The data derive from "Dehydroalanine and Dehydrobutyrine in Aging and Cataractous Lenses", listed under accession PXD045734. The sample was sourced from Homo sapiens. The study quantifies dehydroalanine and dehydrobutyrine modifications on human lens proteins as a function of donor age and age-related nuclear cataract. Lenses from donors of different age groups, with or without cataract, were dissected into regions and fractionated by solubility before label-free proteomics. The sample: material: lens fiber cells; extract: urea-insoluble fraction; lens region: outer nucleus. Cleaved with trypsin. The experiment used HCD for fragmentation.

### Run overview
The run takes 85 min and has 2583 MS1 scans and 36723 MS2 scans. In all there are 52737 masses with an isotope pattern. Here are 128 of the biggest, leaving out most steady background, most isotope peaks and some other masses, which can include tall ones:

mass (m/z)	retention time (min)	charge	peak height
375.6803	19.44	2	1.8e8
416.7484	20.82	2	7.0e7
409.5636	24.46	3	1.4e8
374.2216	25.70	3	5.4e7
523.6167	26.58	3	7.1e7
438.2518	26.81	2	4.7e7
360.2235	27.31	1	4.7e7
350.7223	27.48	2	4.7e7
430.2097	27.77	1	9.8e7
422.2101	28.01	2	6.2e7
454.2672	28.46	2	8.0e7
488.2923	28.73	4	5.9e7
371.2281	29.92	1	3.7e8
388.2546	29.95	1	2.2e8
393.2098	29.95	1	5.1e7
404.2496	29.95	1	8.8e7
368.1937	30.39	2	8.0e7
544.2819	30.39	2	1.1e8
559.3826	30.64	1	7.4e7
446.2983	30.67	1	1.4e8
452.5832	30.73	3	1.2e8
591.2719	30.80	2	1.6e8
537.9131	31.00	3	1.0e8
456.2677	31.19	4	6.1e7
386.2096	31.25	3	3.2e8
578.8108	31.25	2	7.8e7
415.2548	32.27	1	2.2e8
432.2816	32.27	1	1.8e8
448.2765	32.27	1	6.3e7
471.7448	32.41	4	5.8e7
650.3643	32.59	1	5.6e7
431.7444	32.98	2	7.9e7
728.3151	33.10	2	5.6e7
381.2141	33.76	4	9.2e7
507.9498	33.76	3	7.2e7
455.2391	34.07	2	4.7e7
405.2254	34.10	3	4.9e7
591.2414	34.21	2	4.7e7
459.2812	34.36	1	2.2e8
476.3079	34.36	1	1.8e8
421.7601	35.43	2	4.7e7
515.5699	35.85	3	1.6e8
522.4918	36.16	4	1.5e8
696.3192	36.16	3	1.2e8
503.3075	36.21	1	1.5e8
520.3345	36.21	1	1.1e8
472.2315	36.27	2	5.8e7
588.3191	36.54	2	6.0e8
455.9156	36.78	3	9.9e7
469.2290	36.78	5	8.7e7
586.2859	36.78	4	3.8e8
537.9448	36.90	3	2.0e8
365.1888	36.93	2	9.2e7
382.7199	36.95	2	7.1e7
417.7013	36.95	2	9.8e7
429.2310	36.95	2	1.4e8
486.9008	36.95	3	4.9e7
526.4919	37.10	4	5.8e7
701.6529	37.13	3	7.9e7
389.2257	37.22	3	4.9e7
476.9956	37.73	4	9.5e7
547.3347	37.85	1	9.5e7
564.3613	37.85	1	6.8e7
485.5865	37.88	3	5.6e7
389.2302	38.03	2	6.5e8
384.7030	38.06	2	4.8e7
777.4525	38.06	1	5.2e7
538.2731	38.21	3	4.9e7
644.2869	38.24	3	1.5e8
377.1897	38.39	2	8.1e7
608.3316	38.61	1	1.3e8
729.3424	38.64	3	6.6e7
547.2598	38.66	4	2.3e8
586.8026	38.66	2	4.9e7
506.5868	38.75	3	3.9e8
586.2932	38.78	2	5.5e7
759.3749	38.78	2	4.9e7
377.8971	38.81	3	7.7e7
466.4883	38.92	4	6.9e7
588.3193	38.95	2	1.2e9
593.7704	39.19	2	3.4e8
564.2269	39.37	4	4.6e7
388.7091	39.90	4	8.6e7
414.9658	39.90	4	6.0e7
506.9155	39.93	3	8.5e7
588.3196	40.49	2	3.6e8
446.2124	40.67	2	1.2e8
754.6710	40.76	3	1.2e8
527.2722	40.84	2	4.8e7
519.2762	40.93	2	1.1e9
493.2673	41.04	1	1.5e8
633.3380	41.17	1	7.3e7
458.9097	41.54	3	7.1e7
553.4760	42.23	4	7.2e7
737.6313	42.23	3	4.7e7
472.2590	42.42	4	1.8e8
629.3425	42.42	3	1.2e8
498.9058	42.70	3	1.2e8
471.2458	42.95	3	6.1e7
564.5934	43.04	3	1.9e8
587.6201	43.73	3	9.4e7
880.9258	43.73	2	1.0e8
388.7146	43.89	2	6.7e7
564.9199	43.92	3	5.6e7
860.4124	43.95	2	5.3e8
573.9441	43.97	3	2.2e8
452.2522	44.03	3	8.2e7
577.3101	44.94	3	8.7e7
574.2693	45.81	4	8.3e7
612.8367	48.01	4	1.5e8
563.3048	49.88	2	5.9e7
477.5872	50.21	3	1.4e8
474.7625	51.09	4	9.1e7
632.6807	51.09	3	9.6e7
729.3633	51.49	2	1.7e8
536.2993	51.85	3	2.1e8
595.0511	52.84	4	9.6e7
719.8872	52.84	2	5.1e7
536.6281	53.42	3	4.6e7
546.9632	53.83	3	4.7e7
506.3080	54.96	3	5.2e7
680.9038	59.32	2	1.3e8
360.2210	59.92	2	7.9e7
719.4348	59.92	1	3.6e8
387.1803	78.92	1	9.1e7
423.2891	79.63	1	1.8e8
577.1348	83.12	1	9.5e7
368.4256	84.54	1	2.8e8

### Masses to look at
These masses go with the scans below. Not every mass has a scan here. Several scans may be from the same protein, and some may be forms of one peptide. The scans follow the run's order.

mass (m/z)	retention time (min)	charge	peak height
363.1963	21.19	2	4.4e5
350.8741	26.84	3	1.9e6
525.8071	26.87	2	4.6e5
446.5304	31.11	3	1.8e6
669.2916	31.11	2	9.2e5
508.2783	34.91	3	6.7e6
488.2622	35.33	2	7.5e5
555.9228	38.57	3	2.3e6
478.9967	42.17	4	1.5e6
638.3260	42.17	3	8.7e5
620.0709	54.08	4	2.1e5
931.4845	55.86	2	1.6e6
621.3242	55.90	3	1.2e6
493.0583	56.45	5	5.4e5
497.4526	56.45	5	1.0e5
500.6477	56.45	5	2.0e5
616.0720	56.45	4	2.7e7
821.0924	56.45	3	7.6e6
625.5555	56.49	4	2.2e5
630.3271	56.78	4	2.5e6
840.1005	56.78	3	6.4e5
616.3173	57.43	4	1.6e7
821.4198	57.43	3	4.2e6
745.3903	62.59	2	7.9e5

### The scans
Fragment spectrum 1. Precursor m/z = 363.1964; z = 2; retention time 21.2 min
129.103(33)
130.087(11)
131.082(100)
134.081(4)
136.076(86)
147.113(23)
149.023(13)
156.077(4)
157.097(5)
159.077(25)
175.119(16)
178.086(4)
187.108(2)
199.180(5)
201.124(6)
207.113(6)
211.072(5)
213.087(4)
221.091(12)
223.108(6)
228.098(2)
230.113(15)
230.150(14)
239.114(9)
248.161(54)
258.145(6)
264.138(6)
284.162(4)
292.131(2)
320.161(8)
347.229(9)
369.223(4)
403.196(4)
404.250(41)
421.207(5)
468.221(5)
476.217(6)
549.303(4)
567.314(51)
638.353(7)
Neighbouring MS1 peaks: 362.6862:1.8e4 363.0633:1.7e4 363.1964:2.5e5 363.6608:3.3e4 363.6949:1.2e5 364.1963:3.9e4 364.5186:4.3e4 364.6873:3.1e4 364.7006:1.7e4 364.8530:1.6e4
Fragment ions:
y1-H2O	129.103
y1-NH3	130.087
a2	131.082
Y immonium	136.076
y1	147.113
int. GV	157.097
b2	159.077
int. VT	201.124
int. YG	221.091
y2-H2O	230.150
y2	248.161
int. GVT	258.145
y5++	284.162
int. AYG	292.131
int. YGV	320.161
y3	347.229
y4	404.250
int. YGVT	421.207
y5-H2O	549.303
y5	567.314
y6	638.353
Peptide call: SAYGVTK
Confidence: 99%

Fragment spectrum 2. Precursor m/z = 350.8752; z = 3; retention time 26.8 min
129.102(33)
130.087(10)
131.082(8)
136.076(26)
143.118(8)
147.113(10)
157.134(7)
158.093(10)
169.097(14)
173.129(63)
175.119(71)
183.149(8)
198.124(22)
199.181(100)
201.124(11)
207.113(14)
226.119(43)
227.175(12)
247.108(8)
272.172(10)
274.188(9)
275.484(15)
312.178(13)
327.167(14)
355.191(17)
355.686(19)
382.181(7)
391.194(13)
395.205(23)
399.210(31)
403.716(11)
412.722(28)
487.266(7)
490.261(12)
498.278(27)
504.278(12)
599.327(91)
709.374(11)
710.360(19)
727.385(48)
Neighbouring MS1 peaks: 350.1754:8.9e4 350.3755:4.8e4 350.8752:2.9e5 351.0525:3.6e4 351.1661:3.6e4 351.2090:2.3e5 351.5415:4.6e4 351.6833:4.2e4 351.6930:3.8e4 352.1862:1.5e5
Fragment ions:
y1-NH3	158.093
int. TV-CO	173.129
y1	175.119
int. PQ-CO	198.124
a2	199.181
int. TV	201.124
int. PQ	226.119
b2	227.175
y7+++	275.484
y2	312.178
int. PQT	327.167
y6-H2O++	355.191
y6-NH3++	355.686
y3-NH3	382.181
y3	399.210
y7-H2O++	403.716
y7++	412.722
y4	498.278
y5	599.327
y6-H2O	709.374
y6-NH3	710.360
y6	727.385
Peptide call: LIPQTVSHR
Confidence: 99%

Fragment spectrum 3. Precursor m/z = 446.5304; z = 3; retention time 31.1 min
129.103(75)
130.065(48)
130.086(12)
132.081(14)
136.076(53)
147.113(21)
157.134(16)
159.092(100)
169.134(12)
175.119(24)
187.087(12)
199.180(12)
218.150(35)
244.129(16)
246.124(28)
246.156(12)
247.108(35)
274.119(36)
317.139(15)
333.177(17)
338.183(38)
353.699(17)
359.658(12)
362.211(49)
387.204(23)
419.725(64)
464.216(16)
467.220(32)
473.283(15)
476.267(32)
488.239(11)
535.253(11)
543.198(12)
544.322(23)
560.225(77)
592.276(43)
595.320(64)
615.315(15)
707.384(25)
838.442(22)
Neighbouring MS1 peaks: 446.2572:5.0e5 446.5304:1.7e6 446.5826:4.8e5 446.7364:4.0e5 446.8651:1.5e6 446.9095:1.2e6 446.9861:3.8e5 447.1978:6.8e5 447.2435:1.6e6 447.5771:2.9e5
Fragment ions:
y1-H2O	129.103
y1-NH3	130.086
y1	147.113
W immonium	159.092
y2	218.150
b2	317.139
y3	333.177
y4	464.216
y5	535.253
b4-NH3	543.198
b4	560.225
y6	592.276
Peptide call: RC(cam)QDWGAMDAK
Confidence: 99%

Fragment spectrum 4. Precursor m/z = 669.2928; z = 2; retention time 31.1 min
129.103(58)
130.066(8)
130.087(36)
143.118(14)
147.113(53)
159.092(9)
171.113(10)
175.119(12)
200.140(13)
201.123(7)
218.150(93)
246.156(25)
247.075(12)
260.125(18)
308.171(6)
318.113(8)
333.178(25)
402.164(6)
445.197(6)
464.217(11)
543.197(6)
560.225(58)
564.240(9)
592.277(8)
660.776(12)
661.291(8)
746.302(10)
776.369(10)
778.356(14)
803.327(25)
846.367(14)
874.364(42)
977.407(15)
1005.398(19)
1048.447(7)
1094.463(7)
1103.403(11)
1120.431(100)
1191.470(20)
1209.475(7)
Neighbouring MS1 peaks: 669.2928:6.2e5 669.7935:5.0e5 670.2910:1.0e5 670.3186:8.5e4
Same neutral mass as scan 3, in a different charge state and at about the same time. Shared peaks include that scan's b4, y1, y2, y3, y4 and y6.
Fragment ions:
y1-H2O	129.103
y1-NH3	130.087
y1	147.113
W immonium	159.092
y2-H2O	200.140
y2-NH3	201.123
y2	218.150
int. MD	247.075
int. AMD	318.113
y3	333.178
b6++	402.164
b3	445.197
y4	464.217
b4-NH3	543.197
b4	560.225
y6	592.277
prec-NH3++	660.776
b5	746.302
y7	778.356
b6	803.327
a7	846.367
b7	874.364
a8	977.407
b8	1005.398
b9-NH3	1103.403
b9	1120.431
b10	1191.470
Peptide call: RC(cam)QDWGAMDAK
Confidence: 99%

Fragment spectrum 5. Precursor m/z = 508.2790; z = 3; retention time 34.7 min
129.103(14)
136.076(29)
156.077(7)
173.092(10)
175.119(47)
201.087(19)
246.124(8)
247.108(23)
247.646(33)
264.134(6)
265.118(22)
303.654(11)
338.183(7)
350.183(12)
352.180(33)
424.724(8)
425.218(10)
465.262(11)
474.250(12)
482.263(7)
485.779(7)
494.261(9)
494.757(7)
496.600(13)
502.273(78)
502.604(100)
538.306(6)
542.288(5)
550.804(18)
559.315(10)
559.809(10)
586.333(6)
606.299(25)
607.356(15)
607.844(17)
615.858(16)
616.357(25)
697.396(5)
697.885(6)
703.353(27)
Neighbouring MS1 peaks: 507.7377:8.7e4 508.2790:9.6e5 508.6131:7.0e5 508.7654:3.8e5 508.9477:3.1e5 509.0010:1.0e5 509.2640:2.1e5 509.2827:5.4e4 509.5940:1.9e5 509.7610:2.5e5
Fragment ions:
Y immonium	136.076
y1	175.119
y3++	247.646
a2	265.118
y4-NH3++	303.654
y6++	424.724
y10+++	465.262
y7-NH3++	494.261
prec-H2O+++	502.273
prec-NH3+++	502.604
y8-NH3++	550.804
y8++	559.315
y4-NH3	606.299
y9++	615.858
y10++	697.396
Peptide call: Q(deam)YLLRPQEYRR
Confidence: 75%
Lower-ranked matches: QYLLRPQEYRR with an M+1 precursor - 10%; QYLLRPQ(deam)EYRR - 10%

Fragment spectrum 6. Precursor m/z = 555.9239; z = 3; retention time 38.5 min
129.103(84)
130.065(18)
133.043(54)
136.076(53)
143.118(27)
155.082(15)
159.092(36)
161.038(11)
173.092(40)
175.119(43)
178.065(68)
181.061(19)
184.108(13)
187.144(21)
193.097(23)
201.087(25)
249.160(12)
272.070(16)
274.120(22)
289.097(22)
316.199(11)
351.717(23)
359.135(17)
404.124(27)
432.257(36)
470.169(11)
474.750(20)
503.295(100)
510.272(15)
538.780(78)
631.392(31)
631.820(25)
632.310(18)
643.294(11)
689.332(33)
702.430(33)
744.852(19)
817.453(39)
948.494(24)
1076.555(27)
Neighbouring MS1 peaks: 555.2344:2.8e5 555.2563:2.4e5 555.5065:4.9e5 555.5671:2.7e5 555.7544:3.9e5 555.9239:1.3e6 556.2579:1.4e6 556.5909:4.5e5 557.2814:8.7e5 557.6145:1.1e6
Fragment ions:
a1	133.043
W immonium	159.092
y1	175.119
b2-NH3	272.070
b2	289.097
y6++	316.199
y7++	351.717
int. DWG	359.135
b3	404.124
y4	432.257
y9++	474.750
y5	503.295
y10++	510.272
y11++	538.780
y6	631.392
y12++	631.820
y13++	689.332
y7	702.430
y14-NH3++	744.852
y8	817.453
y9	948.494
y11	1076.555
Peptide call: C(cam)QDWGAMDAKAGSLR
Confidence: 99%

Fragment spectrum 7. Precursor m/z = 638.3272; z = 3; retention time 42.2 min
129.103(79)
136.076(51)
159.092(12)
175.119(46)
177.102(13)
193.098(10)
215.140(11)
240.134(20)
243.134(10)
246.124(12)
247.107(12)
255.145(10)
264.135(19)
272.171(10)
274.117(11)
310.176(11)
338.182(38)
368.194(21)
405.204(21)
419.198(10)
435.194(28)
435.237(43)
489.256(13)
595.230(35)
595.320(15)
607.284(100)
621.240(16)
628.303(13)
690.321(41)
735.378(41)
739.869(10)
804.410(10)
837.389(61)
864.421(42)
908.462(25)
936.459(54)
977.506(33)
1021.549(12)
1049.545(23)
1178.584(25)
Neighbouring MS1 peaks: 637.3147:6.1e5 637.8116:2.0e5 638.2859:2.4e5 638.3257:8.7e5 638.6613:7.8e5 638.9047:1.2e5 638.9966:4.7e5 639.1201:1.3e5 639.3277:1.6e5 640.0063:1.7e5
Fragment ions:
Y immonium	136.076
y1	175.119
int. LE-CO	215.140
int. LE	243.134
y2-NH3	255.145
y2	272.171
y6++	368.194
b7++	419.198
y3	435.237
y8++	489.256
y5	607.284
b6	690.321
y6	735.378
b13++	739.869
b7	837.389
y7	864.421
a8	908.462
b8	936.459
y8	977.506
a9	1021.549
b9	1049.545
b10	1178.584
Peptide call: AFRGEQ(deam)FVLEKGDYPR
Confidence: 90%

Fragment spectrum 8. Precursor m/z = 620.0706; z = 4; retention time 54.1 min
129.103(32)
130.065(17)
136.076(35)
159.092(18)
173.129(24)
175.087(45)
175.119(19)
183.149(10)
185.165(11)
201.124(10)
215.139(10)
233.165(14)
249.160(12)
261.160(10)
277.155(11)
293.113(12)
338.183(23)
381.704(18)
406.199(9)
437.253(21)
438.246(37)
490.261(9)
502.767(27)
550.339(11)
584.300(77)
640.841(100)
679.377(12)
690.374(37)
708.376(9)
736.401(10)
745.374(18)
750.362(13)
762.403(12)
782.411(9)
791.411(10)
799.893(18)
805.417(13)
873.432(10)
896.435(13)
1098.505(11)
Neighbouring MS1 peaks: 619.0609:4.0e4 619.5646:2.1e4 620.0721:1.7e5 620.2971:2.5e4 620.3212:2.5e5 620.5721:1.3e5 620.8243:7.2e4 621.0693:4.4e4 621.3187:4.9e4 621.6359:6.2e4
Fragment ions:
Y immonium	136.076
W immonium	159.092
a2	173.129
y1	175.119
b2	201.124
int. LY-CO	249.160
int. LY	277.155
int. YE	293.113
b3	338.183
y6++	381.704
int. LYE	406.199
b4	437.253
y7++	438.246
y8++	502.767
b5	550.339
y9++	584.300
y10++	640.841
b6	679.377
y11++	690.374
b7	736.401
y6-NH3	745.374
y6	762.403
y12-H2O++	782.411
y12++	791.411
b8	896.435
b9	1098.505
Peptide call: SLHVLEGC(cam)W(ox)VLYELPNYRGR
Confidence: 90%

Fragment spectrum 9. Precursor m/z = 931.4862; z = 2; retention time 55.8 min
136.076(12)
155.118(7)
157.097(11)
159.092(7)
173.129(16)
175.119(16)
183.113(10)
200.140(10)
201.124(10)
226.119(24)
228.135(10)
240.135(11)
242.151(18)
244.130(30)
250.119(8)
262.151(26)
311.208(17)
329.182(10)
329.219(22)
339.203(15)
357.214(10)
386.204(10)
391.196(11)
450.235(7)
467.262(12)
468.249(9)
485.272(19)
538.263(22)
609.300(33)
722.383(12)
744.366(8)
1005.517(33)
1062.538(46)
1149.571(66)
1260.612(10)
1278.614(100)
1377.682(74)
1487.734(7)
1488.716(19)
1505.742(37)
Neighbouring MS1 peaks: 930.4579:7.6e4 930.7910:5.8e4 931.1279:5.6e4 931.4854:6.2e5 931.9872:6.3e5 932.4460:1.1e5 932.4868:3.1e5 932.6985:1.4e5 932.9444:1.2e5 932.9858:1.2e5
Fragment ions:
b2	157.097
W immonium	159.092
int. SI-CO	173.129
y1	175.119
int. SI-H2O	183.113
int. QV-CO	200.140
int. SI	201.124
b3-H2O	226.119
int. QV	228.135
int. IQ	242.151
b3	244.130
y2	262.151
int. SIQ	329.182
a4	329.219
b4-H2O	339.203
b4	357.214
int. GSIQ	386.204
y3	391.196
b5-H2O	467.262
b5-NH3	468.249
b5	485.272
y4	538.263
y5	609.300
y6	722.383
y13-H2O++	744.366
y8	1005.517
y9	1062.538
y10	1149.571
y11-H2O	1260.612
y11	1278.614
y12	1377.682
y13-H2O	1487.734
y13-NH3	1488.716
y13	1505.742
Peptide call: VGSIQVESGPWLAFESR
Confidence: 99%

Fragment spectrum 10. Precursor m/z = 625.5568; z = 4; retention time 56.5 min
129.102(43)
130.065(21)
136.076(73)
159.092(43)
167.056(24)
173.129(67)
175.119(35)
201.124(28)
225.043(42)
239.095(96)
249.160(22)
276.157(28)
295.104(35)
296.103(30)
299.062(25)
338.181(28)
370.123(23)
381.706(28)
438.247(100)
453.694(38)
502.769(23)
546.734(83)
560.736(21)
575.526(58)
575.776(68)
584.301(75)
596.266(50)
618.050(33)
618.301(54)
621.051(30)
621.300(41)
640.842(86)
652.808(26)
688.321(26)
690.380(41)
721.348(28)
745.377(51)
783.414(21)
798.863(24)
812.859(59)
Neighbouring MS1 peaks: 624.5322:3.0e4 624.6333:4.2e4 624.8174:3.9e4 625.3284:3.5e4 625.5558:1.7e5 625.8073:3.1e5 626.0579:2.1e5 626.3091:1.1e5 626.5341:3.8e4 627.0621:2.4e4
Compared with scan 8, this peptide measures about 21.94 Da heavier. Recurring here: scan 8's b3, y1, y6++, y7++, y8++, y9++, y10++ and y11++.
Fragment ions:
Y immonium	136.076
W immonium	159.092
a2	173.129
y1	175.119
b2	201.124
y4++	276.157
b3	338.181
y6++	381.706
y7++	438.247
y8++	502.769
b9++	560.736
y18++++	575.526
y18++++ isotope	575.776
y9++	584.301
prec-H2O++++	621.051
prec-NH3++++	621.300
y10++	640.842
y16+++	688.321
y11++	690.380
y17+++	721.348
y6-NH3	745.377
y12++	783.414
b13++	812.859
Peptide call: SLHVLEGC(cam)WVLYELPNYRGR and a calcium ion in place of two protons (+37.947 Da), position not fixed by the fragments
Confidence: 90%

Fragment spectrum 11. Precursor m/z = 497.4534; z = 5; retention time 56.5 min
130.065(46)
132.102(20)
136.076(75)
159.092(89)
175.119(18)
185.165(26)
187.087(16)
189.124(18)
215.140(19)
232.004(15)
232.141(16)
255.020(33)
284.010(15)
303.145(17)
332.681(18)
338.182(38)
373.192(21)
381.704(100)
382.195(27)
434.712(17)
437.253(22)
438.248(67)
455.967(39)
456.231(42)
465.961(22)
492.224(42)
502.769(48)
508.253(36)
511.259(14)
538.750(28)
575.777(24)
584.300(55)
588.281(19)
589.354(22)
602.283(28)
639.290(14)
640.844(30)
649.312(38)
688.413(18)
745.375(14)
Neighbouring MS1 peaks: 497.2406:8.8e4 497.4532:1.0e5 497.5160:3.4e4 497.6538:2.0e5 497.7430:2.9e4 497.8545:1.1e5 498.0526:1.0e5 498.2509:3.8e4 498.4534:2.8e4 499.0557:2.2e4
Fragment ions:
Y immonium	136.076
W immonium	159.092
y1	175.119
y2	232.141
b3	338.182
y6-NH3++	373.192
y6++	381.704
b4	437.253
y7++	438.248
y8++	502.769
y9++	584.300
b10++	602.283
y10++	640.844
y6-NH3	745.375
Peptide call: SLHVLEGC(cam)WVLYELPNYRGR + a sodium ion in place of a proton (+21.982 Da) (site open)
Confidence: 40%
Lower-ranked matches: something unlisted - 60%

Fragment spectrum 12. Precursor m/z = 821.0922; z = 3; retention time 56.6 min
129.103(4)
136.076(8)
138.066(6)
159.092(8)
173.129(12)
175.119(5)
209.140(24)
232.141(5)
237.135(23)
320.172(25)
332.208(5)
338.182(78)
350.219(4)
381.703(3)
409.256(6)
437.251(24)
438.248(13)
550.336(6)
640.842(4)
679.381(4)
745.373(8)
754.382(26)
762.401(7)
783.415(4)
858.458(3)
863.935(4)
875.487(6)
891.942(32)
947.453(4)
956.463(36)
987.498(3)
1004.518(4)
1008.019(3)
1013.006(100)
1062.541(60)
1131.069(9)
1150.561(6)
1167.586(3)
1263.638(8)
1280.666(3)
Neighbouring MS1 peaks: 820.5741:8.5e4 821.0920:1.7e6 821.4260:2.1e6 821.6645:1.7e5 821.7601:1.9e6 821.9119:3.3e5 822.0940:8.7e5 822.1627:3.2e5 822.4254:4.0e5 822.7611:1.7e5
Relative to scan 8, this peptide measures about 16.00 Da lighter. Recurring here: that scan's b4, b5, b6, y1, y6, y6++, y7++ and y10++. Shifted by that mass, divided by the ion's charge: scan 8's y12++ to 783.415.
Fragment ions:
Y immonium	136.076
W immonium	159.092
a2	173.129
y1	175.119
int. HV-CO	209.140
y2	232.141
int. HV	237.135
b3-H2O	320.172
b3	338.182
int. LHV	350.219
y6++	381.703
a4	409.256
b4	437.251
y7++	438.248
b5	550.336
y10++	640.842
b6	679.381
y6-NH3	745.373
y18+++	754.382
y6	762.401
y12++	783.415
y7-NH3	858.458
y7	875.487
y14++	891.942
y15++	956.463
y8-NH3	987.498
y16++	1013.006
y17++	1062.541
y18++	1131.069
y9-NH3	1150.561
y9	1167.586
y10-NH3	1263.638
y10	1280.666
Peptide call: SLHVLEGC(cam)WVLYELPNYRGR
Confidence: 99%

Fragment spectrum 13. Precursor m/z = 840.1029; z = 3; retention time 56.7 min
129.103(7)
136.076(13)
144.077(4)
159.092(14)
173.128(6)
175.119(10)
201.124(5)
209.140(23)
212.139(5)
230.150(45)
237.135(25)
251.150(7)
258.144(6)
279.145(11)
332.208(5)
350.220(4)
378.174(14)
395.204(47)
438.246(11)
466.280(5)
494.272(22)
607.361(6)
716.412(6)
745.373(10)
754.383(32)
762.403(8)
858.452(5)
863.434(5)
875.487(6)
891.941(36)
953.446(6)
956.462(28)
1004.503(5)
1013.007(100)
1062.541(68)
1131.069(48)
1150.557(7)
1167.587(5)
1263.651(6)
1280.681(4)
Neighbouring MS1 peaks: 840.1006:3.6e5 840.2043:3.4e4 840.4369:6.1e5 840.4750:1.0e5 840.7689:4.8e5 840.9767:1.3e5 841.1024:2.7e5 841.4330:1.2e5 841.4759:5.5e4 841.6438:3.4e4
Relative to scan 12, the neutral mass is about 57.03 Da heavier. Recurring here: that scan's y9, y10, y14++, y15++, y16++, y17++, y18++ and y18+++. Moved by the same mass: that scan's b3 to 395.204, b4 to 494.272, b5 to 607.361.
Fragment ions:
Y immonium	136.076
W immonium	159.092
y1	175.119
int. HV-CO	209.140
a2	230.150
int. HV	237.135
int. LH	251.150
b2	258.144
int. LHV	350.220
b3	395.204
y7++	438.246
a4	466.280
b4	494.272
b5	607.361
y6-NH3	745.373
y18+++	754.383
y6	762.403
y7-NH3	858.452
y13++	863.434
y7	875.487
y14++	891.941
b8	953.446
y15++	956.462
y16++	1013.007
y17++	1062.541
y18++	1131.069
y9-NH3	1150.557
y9	1167.587
y10-NH3	1263.651
y10	1280.681
Peptide call: (cam)-SLHVLEGC(cam)WVLYELPNYRGR
Confidence: 70%
Lower-ranked matches: something unlisted - 30%

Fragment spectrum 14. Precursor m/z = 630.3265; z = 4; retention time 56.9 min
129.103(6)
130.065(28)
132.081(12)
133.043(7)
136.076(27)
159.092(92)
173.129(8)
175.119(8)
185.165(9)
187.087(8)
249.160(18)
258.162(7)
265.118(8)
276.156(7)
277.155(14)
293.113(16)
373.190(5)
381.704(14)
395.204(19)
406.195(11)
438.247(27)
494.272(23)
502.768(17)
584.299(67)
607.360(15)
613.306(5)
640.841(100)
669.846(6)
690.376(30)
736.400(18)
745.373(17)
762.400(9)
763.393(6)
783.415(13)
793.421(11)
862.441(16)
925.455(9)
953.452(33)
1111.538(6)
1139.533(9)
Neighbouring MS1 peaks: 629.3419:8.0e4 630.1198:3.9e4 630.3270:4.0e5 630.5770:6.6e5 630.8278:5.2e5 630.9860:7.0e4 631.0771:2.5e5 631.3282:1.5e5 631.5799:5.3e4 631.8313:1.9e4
Compared with scan 12, this peptide measures about 57.02 Da heavier. The peaks in common include scan 12's y1, y6, y6++, y7++, y10++ and y12++. Shifted by that mass: that scan's b3 to 395.204, b4 to 494.272, b5 to 607.360, b6 to 736.400.
Fragment ions:
C(cam) immonium	133.043
Y immonium	136.076
W immonium	159.092
y1	175.119
int. LY-CO	249.160
int. YE-CO	265.118
y4++	276.156
int. LY	277.155
int. YE	293.113
y6-NH3++	373.190
y6++	381.704
b3	395.204
int. LYE	406.195
y7++	438.247
b4	494.272
y8++	502.768
y9++	584.299
b5	607.360
y10++	640.841
y11++	690.376
b6	736.400
y6-NH3	745.373
y6	762.400
y12++	783.415
b7	793.421
a8	925.455
b8	953.452
a9	1111.538
b9	1139.533
Peptide call: (cam)-SLHVLEGC(cam)WVLYELPNYRGR
Confidence: 65%
Lower-ranked matches: SLH(cam)VLEGC(cam)WVLYELPNYRGR - 10%; something unlisted - 25%

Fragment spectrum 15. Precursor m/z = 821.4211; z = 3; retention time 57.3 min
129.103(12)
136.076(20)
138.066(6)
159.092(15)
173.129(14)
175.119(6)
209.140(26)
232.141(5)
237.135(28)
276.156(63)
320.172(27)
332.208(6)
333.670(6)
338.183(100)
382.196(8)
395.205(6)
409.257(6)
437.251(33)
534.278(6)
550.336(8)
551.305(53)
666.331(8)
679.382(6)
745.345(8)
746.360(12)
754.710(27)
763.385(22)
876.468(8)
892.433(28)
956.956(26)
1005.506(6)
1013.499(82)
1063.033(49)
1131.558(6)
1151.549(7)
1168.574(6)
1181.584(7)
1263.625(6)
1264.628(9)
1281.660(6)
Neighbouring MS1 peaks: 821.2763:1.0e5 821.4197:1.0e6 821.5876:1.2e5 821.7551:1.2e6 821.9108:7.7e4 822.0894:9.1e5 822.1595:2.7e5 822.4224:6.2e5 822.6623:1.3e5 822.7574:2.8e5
Relative to scan 12, the neutral mass is about 0.99 Da heavier. The peaks in common include that scan's b3, b4, b5, b6, y1 and y2. Moved by the same mass, divided by the ion's charge: scan 12's y6 to 763.385, y6++ to 382.196, y7 to 876.468, y9 to 1168.574, y10 to 1281.660.
Fragment ions:
Y immonium	136.076
W immonium	159.092
a2	173.129
y1	175.119
int. HV-CO	209.140
y2	232.141
int. HV	237.135
y4++	276.156
b3-H2O	320.172
y5++	333.670
b3	338.183
y6++	382.196
a4	409.257
b4	437.251
y4-NH3	534.278
b5	550.336
y4	551.305
y5	666.331
b6	679.382
y6-NH3	746.360
y18+++	754.710
y6	763.385
y7	876.468
y14++	892.433
y15++	956.956
y8	1005.506
y16++	1013.499
y17++	1063.033
y18++	1131.558
y9-NH3	1151.549
y9	1168.574
b10	1181.584
y10-NH3	1264.628
y10	1281.660
Peptide call: SLHVLEGC(cam)WVLYELPN(deam)YRGR
Confidence: 99%

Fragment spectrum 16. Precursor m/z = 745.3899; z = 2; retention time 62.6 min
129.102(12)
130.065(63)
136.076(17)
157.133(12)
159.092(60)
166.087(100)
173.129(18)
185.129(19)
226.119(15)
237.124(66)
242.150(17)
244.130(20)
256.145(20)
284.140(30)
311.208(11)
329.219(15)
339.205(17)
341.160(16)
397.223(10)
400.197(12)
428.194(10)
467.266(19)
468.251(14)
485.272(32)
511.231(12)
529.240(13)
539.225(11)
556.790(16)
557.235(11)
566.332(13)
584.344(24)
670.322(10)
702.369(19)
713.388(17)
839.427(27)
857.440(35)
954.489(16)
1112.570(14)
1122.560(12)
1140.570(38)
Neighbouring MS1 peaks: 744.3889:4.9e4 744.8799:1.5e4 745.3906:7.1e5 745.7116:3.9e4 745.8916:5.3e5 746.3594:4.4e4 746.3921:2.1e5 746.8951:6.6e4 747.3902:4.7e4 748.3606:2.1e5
Fragment ions:
a2	129.102
int. LA-CO	157.133
W immonium	159.092
y1	166.087
int. LA	185.129
b3-H2O	226.119
y2	237.124
int. IQ	242.150
b3	244.130
int. PW-CO	256.145
int. PW	284.140
b4-H2O	339.205
int. GPW	341.160
int. PWL	397.223
int. SGPW	428.194
b5-H2O	467.266
b5-NH3	468.251
b5	485.272
b6-H2O	566.332
b6	584.344
b7	713.388
b9-H2O	839.427
b9	857.440
b10	954.489
a11	1112.570
b11-H2O	1122.560
b11	1140.570
Peptide call: VGSIQVESGPWLAF
Confidence: 99%

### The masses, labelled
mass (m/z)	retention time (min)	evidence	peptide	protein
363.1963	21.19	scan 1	SAYGVTK	CBR1
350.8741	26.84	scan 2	LIPQTVSHR	CRYGC
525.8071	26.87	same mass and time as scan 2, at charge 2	LIPQTVSHR	CRYGC
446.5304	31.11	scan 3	RC(cam)QDWGAMDAK	CRYGC
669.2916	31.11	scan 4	RC(cam)QDWGAMDAK	CRYGC
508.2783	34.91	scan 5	Q(deam)YLLRPQEYRR (modification uncertain)	CRYGC
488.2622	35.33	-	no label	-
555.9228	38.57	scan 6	C(cam)QDWGAMDAKAGSLR	CRYGC
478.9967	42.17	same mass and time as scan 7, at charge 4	AFRGEQ(deam)FVLEKGDYPR	CRYBB3
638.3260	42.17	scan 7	AFRGEQ(deam)FVLEKGDYPR	CRYBB3
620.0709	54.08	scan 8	SLHVLEGC(cam)W(ox)VLYELPNYRGR	CRYGC
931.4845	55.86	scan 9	VGSIQVESGPWLAFESR	CRYBB3
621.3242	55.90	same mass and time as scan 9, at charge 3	VGSIQVESGPWLAFESR	CRYBB3
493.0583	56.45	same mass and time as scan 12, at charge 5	SLHVLEGC(cam)WVLYELPNYRGR	CRYGC
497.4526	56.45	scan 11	SLHVLEGC(cam)WVLYELPNYRGR plus a sodium ion in place of a proton (+21.982 Da), site not determined (only a guess)	CRYGC, if the peptide is right
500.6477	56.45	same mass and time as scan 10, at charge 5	SLHVLEGC(cam)WVLYELPNYRGR + a calcium ion in place of two protons (+37.947 Da) (site open)	CRYGC
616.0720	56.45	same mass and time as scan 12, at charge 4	SLHVLEGC(cam)WVLYELPNYRGR	CRYGC
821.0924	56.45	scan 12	SLHVLEGC(cam)WVLYELPNYRGR	CRYGC
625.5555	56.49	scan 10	SLHVLEGC(cam)WVLYELPNYRGR + a calcium ion in place of two protons (+37.947 Da) (site open)	CRYGC
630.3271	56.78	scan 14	(cam)-SLHVLEGC(cam)WVLYELPNYRGR (uncertain)	CRYGC, if the peptide is right
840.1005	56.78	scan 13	(cam)-SLHVLEGC(cam)WVLYELPNYRGR (uncertain)	CRYGC, if the peptide is right
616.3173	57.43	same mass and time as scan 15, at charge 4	SLHVLEGC(cam)WVLYELPN(deam)YRGR	CRYGC
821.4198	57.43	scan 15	SLHVLEGC(cam)WVLYELPN(deam)YRGR	CRYGC
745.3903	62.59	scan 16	VGSIQVESGPWLAF	CRYBB3

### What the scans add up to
- Scans 2, 3, 4, 5, 6, 8, 10, 12 and 15: 5 peptides of Gamma-crystallin C (CRYGC, P07315). These scans cover residues 81-89 and 123-168 of its 174 residues. Scans 11, 13 and 14 may belong here too.
- Scans 7, 9 and 16: 3 peptides of Beta-crystallin B3 (CRYBB3, P26998). These scans cover residues 56-88 of its 211 residues.